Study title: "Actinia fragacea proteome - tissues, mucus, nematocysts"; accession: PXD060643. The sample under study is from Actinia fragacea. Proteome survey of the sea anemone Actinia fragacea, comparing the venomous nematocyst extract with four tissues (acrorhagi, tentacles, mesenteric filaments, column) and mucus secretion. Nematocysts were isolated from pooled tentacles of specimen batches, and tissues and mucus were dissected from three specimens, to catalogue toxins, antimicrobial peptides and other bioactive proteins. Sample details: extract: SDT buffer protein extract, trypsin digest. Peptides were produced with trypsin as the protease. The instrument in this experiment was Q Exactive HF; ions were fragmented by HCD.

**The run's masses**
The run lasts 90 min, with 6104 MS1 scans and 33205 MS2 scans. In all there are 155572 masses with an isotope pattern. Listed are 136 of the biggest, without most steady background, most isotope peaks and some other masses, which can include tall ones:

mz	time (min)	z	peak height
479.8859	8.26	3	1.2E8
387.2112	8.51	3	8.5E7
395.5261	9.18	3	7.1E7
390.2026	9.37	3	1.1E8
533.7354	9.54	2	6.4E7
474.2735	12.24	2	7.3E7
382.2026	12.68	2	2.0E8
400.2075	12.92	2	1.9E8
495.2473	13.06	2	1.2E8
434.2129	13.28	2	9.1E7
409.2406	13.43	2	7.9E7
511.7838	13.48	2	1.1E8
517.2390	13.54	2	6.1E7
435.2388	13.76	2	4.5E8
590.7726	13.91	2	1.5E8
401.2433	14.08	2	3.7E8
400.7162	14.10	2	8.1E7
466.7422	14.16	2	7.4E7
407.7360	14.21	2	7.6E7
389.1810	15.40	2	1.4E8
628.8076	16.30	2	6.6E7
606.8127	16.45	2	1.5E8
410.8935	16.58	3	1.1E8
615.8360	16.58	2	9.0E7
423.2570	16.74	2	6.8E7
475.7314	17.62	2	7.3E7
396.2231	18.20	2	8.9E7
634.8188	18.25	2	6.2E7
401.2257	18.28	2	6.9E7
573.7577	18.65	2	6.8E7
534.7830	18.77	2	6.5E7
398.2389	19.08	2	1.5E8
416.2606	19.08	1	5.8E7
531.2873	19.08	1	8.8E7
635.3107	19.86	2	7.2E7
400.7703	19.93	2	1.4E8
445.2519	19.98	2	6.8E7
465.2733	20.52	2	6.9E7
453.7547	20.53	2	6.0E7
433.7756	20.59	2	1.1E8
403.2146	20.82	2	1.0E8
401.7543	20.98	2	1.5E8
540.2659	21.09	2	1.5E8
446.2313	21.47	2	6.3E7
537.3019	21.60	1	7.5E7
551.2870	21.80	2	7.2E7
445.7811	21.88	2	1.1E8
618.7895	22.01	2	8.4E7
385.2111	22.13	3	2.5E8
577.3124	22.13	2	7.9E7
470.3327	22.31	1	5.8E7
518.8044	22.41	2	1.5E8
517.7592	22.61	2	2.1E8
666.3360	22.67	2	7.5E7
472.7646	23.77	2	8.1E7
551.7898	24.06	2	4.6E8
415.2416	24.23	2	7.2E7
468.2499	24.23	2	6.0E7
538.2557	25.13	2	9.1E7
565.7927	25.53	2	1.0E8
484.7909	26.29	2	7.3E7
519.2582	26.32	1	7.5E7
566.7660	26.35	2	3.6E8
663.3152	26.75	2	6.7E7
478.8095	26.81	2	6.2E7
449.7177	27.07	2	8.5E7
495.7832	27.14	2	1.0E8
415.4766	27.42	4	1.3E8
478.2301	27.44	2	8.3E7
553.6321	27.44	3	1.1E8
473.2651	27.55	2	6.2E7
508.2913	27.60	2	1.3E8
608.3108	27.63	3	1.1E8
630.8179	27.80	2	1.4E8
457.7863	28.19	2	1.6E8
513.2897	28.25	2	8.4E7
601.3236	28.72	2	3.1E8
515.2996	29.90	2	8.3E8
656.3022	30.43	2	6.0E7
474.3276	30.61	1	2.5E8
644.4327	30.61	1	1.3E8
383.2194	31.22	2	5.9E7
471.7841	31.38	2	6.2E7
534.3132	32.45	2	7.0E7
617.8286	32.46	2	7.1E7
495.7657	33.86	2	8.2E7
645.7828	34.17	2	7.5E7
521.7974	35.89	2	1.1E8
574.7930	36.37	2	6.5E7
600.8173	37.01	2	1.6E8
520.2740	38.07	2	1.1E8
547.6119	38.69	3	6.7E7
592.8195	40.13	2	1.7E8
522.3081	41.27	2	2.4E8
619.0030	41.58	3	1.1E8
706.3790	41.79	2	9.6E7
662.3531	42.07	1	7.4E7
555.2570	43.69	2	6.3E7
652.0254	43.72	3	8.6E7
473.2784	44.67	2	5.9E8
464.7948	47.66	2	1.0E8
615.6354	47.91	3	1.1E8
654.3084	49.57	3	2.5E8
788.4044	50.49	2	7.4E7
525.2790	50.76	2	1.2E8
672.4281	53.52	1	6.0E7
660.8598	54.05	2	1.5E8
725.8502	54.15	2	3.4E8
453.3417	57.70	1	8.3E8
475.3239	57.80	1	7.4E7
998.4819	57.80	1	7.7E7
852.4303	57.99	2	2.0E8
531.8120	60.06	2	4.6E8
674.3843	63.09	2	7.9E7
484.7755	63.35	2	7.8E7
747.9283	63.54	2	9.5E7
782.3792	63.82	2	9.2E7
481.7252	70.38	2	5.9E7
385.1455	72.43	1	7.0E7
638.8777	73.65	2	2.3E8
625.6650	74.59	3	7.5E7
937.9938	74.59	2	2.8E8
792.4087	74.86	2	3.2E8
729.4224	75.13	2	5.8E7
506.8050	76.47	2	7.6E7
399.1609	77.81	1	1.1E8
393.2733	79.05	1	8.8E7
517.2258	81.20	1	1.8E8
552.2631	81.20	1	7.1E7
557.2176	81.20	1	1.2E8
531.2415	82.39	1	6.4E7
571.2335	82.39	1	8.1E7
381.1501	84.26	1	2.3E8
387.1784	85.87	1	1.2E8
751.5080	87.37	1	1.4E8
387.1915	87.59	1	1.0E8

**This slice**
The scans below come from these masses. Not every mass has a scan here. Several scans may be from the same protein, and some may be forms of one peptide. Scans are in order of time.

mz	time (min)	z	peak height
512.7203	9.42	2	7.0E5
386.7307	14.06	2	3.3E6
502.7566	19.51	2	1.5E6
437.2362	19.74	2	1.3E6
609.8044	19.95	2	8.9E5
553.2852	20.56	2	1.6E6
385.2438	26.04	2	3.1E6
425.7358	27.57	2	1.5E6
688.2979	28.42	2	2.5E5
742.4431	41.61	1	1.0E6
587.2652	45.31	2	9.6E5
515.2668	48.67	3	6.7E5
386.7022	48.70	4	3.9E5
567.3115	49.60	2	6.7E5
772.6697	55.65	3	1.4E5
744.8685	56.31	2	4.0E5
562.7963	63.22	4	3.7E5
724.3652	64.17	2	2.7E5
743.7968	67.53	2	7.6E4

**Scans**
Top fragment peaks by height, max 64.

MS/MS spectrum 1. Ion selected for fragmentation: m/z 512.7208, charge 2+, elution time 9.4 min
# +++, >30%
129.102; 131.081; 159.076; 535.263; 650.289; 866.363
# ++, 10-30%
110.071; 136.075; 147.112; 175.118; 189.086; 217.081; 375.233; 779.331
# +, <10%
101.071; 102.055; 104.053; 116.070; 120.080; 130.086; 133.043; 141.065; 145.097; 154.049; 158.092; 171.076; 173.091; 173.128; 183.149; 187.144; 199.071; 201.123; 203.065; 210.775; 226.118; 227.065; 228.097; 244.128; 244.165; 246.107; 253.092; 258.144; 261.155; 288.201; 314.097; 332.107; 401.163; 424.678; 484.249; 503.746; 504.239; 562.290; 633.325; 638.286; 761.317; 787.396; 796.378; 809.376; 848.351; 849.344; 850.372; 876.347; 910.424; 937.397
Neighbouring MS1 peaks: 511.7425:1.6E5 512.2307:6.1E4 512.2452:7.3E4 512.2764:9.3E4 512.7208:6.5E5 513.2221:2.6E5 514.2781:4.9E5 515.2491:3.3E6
Top candidate: SASEDC[+57.0215]SIR, probability 99%
From: NACHT domain- and WD repeat-containing protein 1-like isoform X1 (LOC116288205, A0A6P8H377, Actinia tenebrosa)
Fragment annotation: immonium E at 102.055, a2 at 131.081, immonium C(cam) at 133.043, b2-H2O at 141.065, y1-NH3 at 158.092, b2 at 159.076, int(SI-CO) at 173.128, y1 at 175.118, int(SE-CO) at 189.086, int(SE-H2O) at 199.071, int(SI) at 201.123, int(SE) at 217.081, b3-H2O at 228.097, b3 at 246.107, y2 at 288.201, int(SED-H2O) at 314.097, int(SED) at 332.107, y3 at 375.233, y7-H2O++ at 424.678, y4 at 535.263, y5 at 650.289, y6-H2O at 761.317, y6 at 779.331, y7-H2O at 848.351, y7-NH3 at 849.344, y7 at 866.363, y8 at 937.397

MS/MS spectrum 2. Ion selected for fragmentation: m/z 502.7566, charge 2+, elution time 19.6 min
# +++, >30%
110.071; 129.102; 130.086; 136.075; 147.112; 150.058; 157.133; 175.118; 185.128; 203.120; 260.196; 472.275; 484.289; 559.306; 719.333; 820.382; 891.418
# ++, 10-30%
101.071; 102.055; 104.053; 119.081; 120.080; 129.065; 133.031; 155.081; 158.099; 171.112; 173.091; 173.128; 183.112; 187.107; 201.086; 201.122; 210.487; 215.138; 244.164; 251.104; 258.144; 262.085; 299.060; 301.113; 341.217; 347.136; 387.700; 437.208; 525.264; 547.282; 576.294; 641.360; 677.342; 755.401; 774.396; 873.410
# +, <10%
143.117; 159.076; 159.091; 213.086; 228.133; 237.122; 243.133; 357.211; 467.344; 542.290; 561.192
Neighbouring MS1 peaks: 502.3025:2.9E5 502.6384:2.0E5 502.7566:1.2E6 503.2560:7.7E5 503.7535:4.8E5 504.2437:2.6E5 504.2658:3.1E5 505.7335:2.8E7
Top candidate: IATC[+57.0215]SPDLK, probability 99%
From: NACHT domain- and WD repeat-containing protein 1-like isoform X1 (LOC116288205, A0A6P8H377, Actinia tenebrosa)
Fragment annotation: y1-H2O at 129.102, y1-NH3 at 130.086, y1 at 147.112, a2 at 157.133, b2 at 185.128, y2 at 260.196, y3-H2O at 357.211, y8-H2O++ at 437.208, y4 at 472.275, y5 at 559.306, y6 at 719.333, y7 at 820.382, y8-H2O at 873.410, y8 at 891.418

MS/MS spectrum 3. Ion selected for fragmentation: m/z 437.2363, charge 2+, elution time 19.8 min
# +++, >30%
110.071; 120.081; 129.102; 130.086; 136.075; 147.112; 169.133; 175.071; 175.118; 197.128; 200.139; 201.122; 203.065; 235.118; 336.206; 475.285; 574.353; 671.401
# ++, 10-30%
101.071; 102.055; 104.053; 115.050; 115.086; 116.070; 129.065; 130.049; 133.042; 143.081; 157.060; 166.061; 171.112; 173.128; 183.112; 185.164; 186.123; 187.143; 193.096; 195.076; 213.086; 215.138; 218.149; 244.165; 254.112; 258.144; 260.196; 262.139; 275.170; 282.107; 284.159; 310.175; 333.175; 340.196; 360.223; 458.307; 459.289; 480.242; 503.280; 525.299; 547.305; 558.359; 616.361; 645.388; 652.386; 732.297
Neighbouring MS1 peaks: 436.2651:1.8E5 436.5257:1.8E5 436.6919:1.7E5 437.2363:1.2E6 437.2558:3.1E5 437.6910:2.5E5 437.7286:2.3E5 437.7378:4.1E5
Top candidate: DSPVSLQK, probability 98%
From: EF-hand domain-containing family member C2 (LOC116291798, A0A6P8HQB4, Actinia tenebrosa)
Fragment annotation: immonium Q at 101.071, y1-H2O at 129.102, y1-NH3 at 130.086, y1 at 147.112, a2 at 175.071, b2 at 203.065, y2-NH3 at 258.144, y2 at 275.170, b3-H2O at 282.107, int(SPV) at 284.159, y6++ at 336.206, y4 at 475.285, int(PVSLQ) at 525.299, y5 at 574.353, y6 at 671.401

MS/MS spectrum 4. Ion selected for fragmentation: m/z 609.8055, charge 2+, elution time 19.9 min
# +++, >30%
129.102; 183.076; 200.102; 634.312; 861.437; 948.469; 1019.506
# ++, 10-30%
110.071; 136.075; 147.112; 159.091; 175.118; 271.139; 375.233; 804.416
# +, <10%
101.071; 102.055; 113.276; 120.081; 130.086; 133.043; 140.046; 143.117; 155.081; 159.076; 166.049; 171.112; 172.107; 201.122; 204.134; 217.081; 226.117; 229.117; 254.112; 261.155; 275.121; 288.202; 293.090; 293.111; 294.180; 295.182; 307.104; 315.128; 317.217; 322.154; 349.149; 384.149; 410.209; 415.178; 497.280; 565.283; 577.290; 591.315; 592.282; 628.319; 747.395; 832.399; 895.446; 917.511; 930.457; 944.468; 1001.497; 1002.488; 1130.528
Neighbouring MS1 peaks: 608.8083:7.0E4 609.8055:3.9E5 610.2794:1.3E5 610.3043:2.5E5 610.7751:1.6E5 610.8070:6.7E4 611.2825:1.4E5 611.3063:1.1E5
Top candidate: AQASGGIGSDSLR, probability 99%
From: Epsin-2-like (LOC116299297, A0A6P8ICZ3, Actinia tenebrosa)
Fragment annotation: immonium Q at 101.071, int(GI-CO) at 143.117, int(AS) at 159.076, int(GI) at 171.112, a2 at 172.107, y1 at 175.118, b2-NH3 at 183.076, b2 at 200.102, int(SL) at 201.122, b3-NH3 at 254.112, b3 at 271.139, y2 at 288.202, y3 at 375.233, y12-H2O++ at 565.283, y5 at 577.290, y6 at 634.312, y7 at 747.395, y8 at 804.416, y9 at 861.437, y10-H2O at 930.457, y10 at 948.469, y11-H2O at 1001.497, y11-NH3 at 1002.488, y11 at 1019.506, y12-NH3 at 1130.528

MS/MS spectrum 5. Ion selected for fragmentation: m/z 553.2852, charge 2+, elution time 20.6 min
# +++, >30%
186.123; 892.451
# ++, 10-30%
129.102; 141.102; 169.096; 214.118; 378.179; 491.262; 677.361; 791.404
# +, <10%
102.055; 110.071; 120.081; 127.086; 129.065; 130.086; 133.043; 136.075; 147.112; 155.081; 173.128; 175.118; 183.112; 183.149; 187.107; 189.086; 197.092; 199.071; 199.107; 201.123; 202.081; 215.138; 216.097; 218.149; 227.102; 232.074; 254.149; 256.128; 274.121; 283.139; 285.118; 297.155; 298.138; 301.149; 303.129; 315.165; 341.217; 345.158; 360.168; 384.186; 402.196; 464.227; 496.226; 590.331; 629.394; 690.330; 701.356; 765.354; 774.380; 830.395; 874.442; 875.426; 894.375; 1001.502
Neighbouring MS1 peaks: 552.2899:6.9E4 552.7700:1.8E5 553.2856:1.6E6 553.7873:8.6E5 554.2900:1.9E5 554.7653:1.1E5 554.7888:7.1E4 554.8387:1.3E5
Top candidate: NVTNSVIC[+57.0215]AK, probability 99%
From: Branchpoint-bridging protein (LOC116298489, A0A6P8IBH1, Actinia tenebrosa)
Fragment annotation: y1-H2O at 129.102, y1-NH3 at 130.086, immonium C(cam) at 133.043, y1 at 147.112, int(SV-H2O) at 169.096, a2 at 186.123, int(SV) at 187.107, b2-NH3 at 197.092, y2-NH3 at 201.123, int(NS) at 202.081, b2 at 214.118, int(TN) at 216.097, y2 at 218.149, int(C[+57.0215]A) at 232.074, int(IC[+57.0215]) at 274.121, int(NSV-H2O) at 283.139, int(TNS-H2O) at 285.118, b3-H2O at 297.155, b3-NH3 at 298.138, int(NSV) at 301.149, int(TNS) at 303.129, b3 at 315.165, int(IC[+57.0215]A) at 345.158, y3-H2O at 360.168, y3 at 378.179, int(VTNS) at 402.196, y4 at 491.262, y5 at 590.331, y6 at 677.361, y7-NH3 at 774.380, y7 at 791.404, y8-H2O at 874.442, y8-NH3 at 875.426, y8 at 892.451

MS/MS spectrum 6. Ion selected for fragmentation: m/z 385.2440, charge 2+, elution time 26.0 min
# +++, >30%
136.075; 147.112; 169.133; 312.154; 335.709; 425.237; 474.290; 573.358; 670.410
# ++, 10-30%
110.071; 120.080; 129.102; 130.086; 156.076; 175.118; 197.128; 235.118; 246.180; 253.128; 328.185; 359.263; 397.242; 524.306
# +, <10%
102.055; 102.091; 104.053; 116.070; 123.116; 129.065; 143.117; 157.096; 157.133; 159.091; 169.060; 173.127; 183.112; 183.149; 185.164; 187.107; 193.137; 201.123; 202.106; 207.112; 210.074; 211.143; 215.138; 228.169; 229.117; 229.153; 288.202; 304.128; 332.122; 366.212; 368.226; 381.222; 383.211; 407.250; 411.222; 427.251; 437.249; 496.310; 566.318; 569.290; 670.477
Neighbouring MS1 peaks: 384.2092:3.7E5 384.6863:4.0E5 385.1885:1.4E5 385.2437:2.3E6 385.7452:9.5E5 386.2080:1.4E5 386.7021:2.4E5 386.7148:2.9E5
Top candidate: not identified

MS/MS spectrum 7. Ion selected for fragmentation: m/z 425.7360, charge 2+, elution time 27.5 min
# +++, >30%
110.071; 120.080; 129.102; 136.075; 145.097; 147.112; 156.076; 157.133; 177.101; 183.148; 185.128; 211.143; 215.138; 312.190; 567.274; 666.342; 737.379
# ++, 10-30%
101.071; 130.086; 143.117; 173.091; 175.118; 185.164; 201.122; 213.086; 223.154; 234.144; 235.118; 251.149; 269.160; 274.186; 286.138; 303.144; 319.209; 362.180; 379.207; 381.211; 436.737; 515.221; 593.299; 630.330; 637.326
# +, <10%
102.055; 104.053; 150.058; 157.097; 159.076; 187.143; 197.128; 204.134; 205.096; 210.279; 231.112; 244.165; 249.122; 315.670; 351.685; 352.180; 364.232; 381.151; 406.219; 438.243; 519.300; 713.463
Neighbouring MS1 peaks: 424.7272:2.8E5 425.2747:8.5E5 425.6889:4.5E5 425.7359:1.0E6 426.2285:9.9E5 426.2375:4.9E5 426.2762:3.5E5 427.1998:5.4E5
Top candidate: IAVGEFSK, probability 99%
From: NACHT domain- and WD repeat-containing protein 1-like isoform X1 (LOC116288205, A0A6P8H377, Actinia tenebrosa)
Fragment annotation: immonium E at 102.055, immonium F at 120.080, y1-H2O at 129.102, y1-NH3 at 130.086, y1 at 147.112, a2 at 157.133, b2 at 185.128, y2 at 234.144, int(VGE) at 286.138, y3 at 381.211, y5 at 567.274, y6 at 666.342, y7 at 737.379

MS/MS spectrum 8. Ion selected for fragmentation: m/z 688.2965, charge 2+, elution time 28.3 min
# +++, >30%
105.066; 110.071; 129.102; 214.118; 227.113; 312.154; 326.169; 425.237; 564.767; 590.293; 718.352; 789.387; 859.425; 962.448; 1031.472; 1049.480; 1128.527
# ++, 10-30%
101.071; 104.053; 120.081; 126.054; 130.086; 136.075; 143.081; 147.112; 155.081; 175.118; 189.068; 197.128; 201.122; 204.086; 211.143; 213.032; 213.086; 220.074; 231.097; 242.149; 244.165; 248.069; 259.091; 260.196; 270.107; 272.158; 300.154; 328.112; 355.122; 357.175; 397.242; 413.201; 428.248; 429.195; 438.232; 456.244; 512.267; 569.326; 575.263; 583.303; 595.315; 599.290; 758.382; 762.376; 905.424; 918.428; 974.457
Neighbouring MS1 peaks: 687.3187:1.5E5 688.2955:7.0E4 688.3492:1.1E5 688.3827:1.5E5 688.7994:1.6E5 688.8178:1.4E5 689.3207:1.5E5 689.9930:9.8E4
Top candidate: SC[+57.0215]PGDTYSVYAR, probability 99%
From: Chymotrypsinogen A-like (LOC116308146, A0A6P8J9F5, Actinia tenebrosa)
Fragment annotation: immonium Y at 136.075, y1 at 175.118, a2 at 220.074, b2 at 248.069, int(PGD) at 270.107, y10++ at 564.767, y5 at 595.315, y6 at 758.382, y7 at 859.425, y8 at 974.457, y9 at 1031.472, y10 at 1128.527

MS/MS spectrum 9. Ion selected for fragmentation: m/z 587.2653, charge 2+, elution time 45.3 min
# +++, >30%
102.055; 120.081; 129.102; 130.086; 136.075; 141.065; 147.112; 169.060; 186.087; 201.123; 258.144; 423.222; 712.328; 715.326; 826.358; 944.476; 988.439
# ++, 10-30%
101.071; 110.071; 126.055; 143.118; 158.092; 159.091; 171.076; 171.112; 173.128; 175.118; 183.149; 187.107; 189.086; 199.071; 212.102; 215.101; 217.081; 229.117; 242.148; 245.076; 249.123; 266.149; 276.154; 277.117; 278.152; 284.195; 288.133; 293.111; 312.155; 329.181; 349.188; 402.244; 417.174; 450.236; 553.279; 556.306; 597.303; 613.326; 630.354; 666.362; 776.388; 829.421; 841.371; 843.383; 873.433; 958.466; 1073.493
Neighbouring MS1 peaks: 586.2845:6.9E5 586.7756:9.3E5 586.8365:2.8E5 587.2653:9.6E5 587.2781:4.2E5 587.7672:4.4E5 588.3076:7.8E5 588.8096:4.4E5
Top candidate: ANFEDFTAMK, probability 99%
From: EF-hand domain-containing family member C2 (LOC116291798, A0A6P8HQB4, Actinia tenebrosa)
Fragment annotation: immonium E at 102.055, immonium F at 120.081, y1-H2O at 129.102, y1-NH3 at 130.086, y1 at 147.112, a2 at 158.092, b2-NH3 at 169.060, b2 at 186.087, y2 at 278.152, y3 at 349.188, y4 at 450.236, y5 at 597.303, y6 at 712.328, y7 at 841.371, y8 at 988.439

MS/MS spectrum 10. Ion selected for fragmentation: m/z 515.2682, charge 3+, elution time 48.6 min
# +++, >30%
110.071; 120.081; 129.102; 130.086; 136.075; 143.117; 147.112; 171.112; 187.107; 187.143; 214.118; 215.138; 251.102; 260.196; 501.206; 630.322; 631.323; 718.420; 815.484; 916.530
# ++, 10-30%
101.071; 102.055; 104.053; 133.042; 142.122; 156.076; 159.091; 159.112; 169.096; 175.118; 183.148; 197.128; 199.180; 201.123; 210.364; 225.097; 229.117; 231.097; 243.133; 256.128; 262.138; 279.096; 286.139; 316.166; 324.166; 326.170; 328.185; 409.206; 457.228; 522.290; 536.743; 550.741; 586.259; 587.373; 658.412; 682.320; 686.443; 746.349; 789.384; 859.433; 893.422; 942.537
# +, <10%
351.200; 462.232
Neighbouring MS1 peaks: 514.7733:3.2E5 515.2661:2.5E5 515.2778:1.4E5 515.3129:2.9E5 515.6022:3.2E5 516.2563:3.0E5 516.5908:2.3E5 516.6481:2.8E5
Top candidate: DYSHVFHDVALLK, probability 99%
From: Chymotrypsinogen A-like (LOC116308146, A0A6P8J9F5, Actinia tenebrosa)
Fragment annotation: immonium H at 110.071, immonium F at 120.081, y1-H2O at 129.102, y1-NH3 at 130.086, immonium Y at 136.075, y1 at 147.112, y3++ at 187.143, a2 at 251.102, y2 at 260.196, b2 at 279.096, int(DVA) at 286.139, int(SHV) at 324.166, b8++ at 501.206, b9++ at 550.741, b10++ at 586.259, y6 at 658.412, y8 at 942.537

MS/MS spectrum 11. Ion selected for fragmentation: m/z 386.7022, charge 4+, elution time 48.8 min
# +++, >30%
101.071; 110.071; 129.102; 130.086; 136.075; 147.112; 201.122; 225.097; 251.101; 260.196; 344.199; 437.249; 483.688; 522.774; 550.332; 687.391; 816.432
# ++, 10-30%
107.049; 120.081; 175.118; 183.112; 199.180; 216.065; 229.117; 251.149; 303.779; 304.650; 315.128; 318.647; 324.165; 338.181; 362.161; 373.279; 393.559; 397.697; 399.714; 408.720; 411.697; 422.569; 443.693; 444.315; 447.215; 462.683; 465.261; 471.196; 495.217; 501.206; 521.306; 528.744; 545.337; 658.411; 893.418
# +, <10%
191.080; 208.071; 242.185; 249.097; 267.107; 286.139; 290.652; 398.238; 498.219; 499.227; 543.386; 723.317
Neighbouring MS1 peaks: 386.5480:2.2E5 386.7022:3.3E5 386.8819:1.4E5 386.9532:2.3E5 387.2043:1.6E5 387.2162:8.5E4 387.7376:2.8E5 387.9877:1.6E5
Same neutral mass as scan 10, in a different charge state and at about the same time. Recurring here: scan 10's b8++, y1, y2 and y6.
Top candidate: DYSHVFHDVALLK, probability 99%
From: Chymotrypsinogen A-like (LOC116308146, A0A6P8J9F5, Actinia tenebrosa)
Fragment annotation: immonium H at 110.071, immonium F at 120.081, y1-H2O at 129.102, y1-NH3 at 130.086, immonium Y at 136.075, y1 at 147.112, y2-H2O at 242.185, a2 at 251.101, y2 at 260.196, int(DVA) at 286.139, int(SHV) at 324.165, y3 at 373.279, y10+++ at 393.559, y7++ at 398.238, y11+++ at 422.569, b7++ at 443.693, y4 at 444.315, int(VFHD) at 499.227, b8++ at 501.206, y9++ at 521.306, y5 at 543.386, y6 at 658.411

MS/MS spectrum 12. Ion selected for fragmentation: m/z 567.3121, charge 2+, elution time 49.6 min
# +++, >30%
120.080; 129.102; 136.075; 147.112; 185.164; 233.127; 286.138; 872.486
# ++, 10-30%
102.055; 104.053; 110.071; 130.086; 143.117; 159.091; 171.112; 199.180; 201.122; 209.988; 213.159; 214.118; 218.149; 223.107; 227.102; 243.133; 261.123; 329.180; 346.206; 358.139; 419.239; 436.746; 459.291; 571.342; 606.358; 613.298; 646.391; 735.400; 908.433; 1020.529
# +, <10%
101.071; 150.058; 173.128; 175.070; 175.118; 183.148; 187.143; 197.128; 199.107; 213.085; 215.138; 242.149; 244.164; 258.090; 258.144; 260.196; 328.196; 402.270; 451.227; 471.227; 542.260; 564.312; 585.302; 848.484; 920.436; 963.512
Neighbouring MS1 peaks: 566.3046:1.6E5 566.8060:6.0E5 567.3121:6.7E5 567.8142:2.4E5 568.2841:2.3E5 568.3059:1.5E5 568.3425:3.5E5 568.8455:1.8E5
Top candidate: LGDLEFIQAK, probability 99%
From: NACHT domain- and WD repeat-containing protein 1-like isoform X1 (LOC116288205, A0A6P8H377, Actinia tenebrosa)
Fragment annotation: immonium Q at 101.071, immonium E at 102.055, immonium F at 120.080, y1-H2O at 129.102, y1-NH3 at 130.086, a2 at 143.117, y1 at 147.112, b2 at 171.112, y2-NH3 at 201.122, y2 at 218.149, a3 at 258.144, b3 at 286.138, y3-H2O at 328.196, y3-NH3 at 329.180, y3 at 346.206, y4 at 459.291, y5 at 606.358, y6 at 735.400, y7 at 848.484, y8 at 963.512, y9 at 1020.529

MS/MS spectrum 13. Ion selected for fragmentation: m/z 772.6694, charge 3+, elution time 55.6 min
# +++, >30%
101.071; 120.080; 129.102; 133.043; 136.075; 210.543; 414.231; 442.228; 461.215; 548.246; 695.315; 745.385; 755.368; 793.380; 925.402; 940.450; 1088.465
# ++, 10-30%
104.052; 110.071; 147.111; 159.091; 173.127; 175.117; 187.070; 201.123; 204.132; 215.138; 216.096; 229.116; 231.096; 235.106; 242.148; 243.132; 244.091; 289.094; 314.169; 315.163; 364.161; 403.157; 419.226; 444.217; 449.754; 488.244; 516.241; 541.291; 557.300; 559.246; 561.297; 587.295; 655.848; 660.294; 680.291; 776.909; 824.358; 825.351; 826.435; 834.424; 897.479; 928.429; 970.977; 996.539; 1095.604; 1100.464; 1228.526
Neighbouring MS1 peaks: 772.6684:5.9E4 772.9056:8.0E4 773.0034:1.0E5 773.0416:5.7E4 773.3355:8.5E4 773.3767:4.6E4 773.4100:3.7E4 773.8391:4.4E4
Top candidate: ADLGGHELFC[+57.0215]QYTEFSPC[+57.0215]GK, probability 99%
From: NACHT domain- and WD repeat-containing protein 1-like isoform X1 (LOC116288205, A0A6P8H377, Actinia tenebrosa)
Fragment annotation: immonium Q at 101.071, immonium H at 110.071, immonium F at 120.080, y1-H2O at 129.102, immonium C(cam) at 133.043, immonium Y at 136.075, y1 at 147.111, b2 at 187.070, int(DL-CO) at 201.123, y2 at 204.132, int(EL-CO) at 215.138, int(DL) at 229.116, int(TE) at 231.096, int(FS) at 235.106, int(EL) at 243.132, int(C[+57.0215]Q) at 289.094, y3 at 364.161, y4 at 461.215, y5 at 548.246, b7 at 680.291, y6 at 695.315, b8 at 793.380, y7 at 824.358, y8 at 925.402, b9 at 940.450, y9 at 1088.465, b10 at 1100.464, b11 at 1228.526

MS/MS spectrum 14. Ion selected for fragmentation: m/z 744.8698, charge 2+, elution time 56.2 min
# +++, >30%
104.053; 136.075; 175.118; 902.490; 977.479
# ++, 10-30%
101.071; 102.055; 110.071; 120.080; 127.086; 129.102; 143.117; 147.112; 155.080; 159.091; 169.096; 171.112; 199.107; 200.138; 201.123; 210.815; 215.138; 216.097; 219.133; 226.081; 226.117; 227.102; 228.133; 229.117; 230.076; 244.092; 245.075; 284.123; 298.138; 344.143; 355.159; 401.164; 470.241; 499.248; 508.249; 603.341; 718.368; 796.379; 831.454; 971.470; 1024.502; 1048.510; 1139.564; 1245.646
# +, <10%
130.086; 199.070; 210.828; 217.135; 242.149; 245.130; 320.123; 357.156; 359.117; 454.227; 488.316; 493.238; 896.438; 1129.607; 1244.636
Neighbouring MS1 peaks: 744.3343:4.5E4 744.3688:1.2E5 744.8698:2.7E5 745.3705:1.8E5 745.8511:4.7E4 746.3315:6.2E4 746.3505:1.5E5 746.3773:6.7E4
Top candidate: GVGPEAPSWVAFDR as its M+1 isotope, probability 70% / something else, probability 30%
From: EF-hand domain-containing family member C2 (LOC116291798, A0A6P8HQB4, Actinia tenebrosa), if the peptide is right
Fragment annotation: immonium E at 102.055, immonium F at 120.080, a2 at 129.102, immonium W at 159.091, y1 at 175.118, int(GPE) at 284.123, int(PEA) at 298.138, int(GPEA) at 355.159, int(PSWV) at 470.241, b6-H2O at 493.238, y4 at 508.249, y8 at 977.479, y9 at 1048.510

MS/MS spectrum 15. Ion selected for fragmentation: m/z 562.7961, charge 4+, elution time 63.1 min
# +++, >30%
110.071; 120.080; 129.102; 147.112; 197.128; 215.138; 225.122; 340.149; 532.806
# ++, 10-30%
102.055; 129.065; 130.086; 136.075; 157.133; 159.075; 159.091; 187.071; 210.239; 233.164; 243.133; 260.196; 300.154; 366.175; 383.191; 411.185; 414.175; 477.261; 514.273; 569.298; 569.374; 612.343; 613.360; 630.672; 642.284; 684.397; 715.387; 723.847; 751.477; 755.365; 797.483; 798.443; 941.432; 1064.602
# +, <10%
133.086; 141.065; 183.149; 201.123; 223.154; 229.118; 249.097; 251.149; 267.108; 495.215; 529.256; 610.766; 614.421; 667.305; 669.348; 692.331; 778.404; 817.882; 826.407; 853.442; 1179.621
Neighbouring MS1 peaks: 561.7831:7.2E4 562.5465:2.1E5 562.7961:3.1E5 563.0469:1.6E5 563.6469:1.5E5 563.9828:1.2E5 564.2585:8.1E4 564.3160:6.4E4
Top candidate: ELDALFEHIDPSEHQLILK as its M+1 isotope, probability 99%
From: NACHT domain- and WD repeat-containing protein 1-like isoform X1 (LOC116288205, A0A6P8H377, Actinia tenebrosa)
Fragment annotation: a1 at 102.055, immonium H at 110.071, immonium F at 120.080, y1-H2O at 129.102, y1-NH3 at 130.086, y1 at 147.112, int(DA-CO) at 159.075, int(DA) at 187.071, int(LD-CO) at 201.123, a2 at 215.138, int(HI-CO) at 223.154, b2-H2O at 225.122, int(LD) at 229.118, b2 at 243.133, int(EH-H2O) at 249.097, int(HI) at 251.149, y2 at 260.196, int(EH) at 267.108, int(LDA) at 300.154, b3-H2O at 340.149, int(HID) at 366.175, b4-H2O at 411.185, int(FEH) at 414.175, y12+++ at 477.261, int(EHID) at 495.215, y9++ at 532.806, y14+++ at 569.298, y5 at 614.421, y16+++ at 630.672, int(PSEHQL) at 692.331, y12++ at 715.387, y6 at 751.477, y14++ at 853.442, y9 at 1064.602, y10 at 1179.621

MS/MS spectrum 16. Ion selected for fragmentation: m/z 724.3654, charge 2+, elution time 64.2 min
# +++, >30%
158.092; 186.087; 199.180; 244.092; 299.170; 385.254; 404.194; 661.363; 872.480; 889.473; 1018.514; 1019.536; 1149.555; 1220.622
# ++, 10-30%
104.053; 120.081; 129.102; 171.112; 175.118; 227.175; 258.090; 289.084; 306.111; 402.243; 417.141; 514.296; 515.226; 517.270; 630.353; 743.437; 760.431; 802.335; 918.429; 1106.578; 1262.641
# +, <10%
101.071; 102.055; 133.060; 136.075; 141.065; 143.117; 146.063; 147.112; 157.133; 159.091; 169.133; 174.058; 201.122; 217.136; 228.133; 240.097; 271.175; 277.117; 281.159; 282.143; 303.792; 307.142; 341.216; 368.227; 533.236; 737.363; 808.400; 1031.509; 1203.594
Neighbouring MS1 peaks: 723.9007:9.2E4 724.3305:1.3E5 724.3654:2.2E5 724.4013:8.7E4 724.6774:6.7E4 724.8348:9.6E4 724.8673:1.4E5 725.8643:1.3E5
Top candidate: NALMEEVFEPIR, probability 99%
From: NACHT domain- and WD repeat-containing protein 1-like isoform X1 (LOC116288205, A0A6P8H377, Actinia tenebrosa)
Fragment annotation: immonium E at 102.055, immonium M at 104.053, immonium F at 120.081, a2 at 158.092, y1 at 175.118, b2 at 186.087, a3 at 271.175, int(FE) at 277.117, b3-H2O at 281.159, b3-NH3 at 282.143, b3 at 299.170, y3-NH3 at 368.227, y3 at 385.254, y4 at 514.296, y5 at 661.363, y6 at 760.431, y7 at 889.473, y8 at 1018.514, y9 at 1149.555, y10 at 1262.641

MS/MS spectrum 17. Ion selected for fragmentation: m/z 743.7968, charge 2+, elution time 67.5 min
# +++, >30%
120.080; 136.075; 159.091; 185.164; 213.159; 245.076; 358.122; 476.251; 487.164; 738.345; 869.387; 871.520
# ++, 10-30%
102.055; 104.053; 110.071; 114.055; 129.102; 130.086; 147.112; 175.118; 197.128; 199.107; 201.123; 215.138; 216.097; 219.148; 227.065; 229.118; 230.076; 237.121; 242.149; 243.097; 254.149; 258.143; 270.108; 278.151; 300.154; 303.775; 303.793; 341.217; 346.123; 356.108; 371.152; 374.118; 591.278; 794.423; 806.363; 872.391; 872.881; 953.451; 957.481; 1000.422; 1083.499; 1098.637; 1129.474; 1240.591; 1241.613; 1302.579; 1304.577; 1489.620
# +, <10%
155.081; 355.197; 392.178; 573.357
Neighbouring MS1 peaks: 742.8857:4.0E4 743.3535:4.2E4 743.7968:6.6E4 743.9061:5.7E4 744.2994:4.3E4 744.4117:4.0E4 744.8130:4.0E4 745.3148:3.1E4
Top candidate: [+42.0106]-AEDEMMFDPTMK, probability 99%
From: Eukaryotic translation initiation factor 2 subunit 2 (LOC116302125, A0A6P8IKC1, Actinia tenebrosa)
Fragment annotation: immonium E at 102.055, immonium M at 104.053, b1 at 114.055, immonium F at 120.080, y1-H2O at 129.102, y1-NH3 at 130.086, y1 at 147.112, b2 at 243.097, y2 at 278.151, int(EDE-H2O) at 356.108, b3 at 358.122, int(EDE) at 374.118, y4 at 476.251, b4 at 487.164, y5 at 591.278, y6 at 738.345, y7 at 869.387, y8 at 1000.422, y9 at 1129.474

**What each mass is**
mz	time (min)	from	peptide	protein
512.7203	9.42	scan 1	SASEDC[+57.0215]SIR	NACHT domain- and WD repeat-containing protein 1-like isoform X1 (A0A6P8H377)
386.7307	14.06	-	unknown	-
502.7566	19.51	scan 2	IATC[+57.0215]SPDLK	NACHT domain- and WD repeat-containing protein 1-like isoform X1 (A0A6P8H377)
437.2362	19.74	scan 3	DSPVSLQK	EF-hand domain-containing family member C2 (A0A6P8HQB4)
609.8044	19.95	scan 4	AQASGGIGSDSLR	Epsin-2-like (A0A6P8ICZ3)
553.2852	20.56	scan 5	NVTNSVIC[+57.0215]AK	Branchpoint-bridging protein (A0A6P8IBH1)
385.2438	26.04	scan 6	unknown	-
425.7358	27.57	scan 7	IAVGEFSK	NACHT domain- and WD repeat-containing protein 1-like isoform X1 (A0A6P8H377)
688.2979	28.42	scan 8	SC[+57.0215]PGDTYSVYAR	Chymotrypsinogen A-like (A0A6P8J9F5)
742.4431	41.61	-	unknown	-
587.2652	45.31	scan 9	ANFEDFTAMK	EF-hand domain-containing family member C2 (A0A6P8HQB4)
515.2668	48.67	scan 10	DYSHVFHDVALLK	Chymotrypsinogen A-like (A0A6P8J9F5)
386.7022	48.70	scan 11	DYSHVFHDVALLK	Chymotrypsinogen A-like (A0A6P8J9F5)
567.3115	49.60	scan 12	LGDLEFIQAK	NACHT domain- and WD repeat-containing protein 1-like isoform X1 (A0A6P8H377)
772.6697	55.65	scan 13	ADLGGHELFC[+57.0215]QYTEFSPC[+57.0215]GK	NACHT domain- and WD repeat-containing protein 1-like isoform X1 (A0A6P8H377)
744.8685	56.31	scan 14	GVGPEAPSWVAFDR as its M+1 isotope (uncertain)	EF-hand domain-containing family member C2 (A0A6P8HQB4), if the peptide is right
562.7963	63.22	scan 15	ELDALFEHIDPSEHQLILK as its M+1 isotope	NACHT domain- and WD repeat-containing protein 1-like isoform X1 (A0A6P8H377)
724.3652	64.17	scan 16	NALMEEVFEPIR	NACHT domain- and WD repeat-containing protein 1-like isoform X1 (A0A6P8H377)
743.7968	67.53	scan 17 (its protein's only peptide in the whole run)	[+42.0106]-AEDEMMFDPTMK	Eukaryotic translation initiation factor 2 subunit 2 (A0A6P8IKC1) (rests on one peptide)

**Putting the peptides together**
- Scans 1, 2, 7, 12, 13, 15 and 16: 7 peptides of NACHT domain- and WD repeat-containing protein 1-like isoform X1 (LOC116288205, A0A6P8H377, Actinia tenebrosa). These scans cover residues 80-91, 161-179, 802-811, 942-950, 1353-1360, 1374-1393 and 1436-1444 of its 1545 residues.
- Scans 3 and 9: 2 peptides of EF-hand domain-containing family member C2 (LOC116291798, A0A6P8HQB4, Actinia tenebrosa). These scans cover residues 620-629 and 692-699 of its 736 residues. Scan 14 may belong here too.
- Scans 8, 10 and 11: 2 peptides of Chymotrypsinogen A-like (LOC116308146, A0A6P8J9F5, Actinia tenebrosa). These scans cover residues 109-121 and 235-246 of its 326 residues.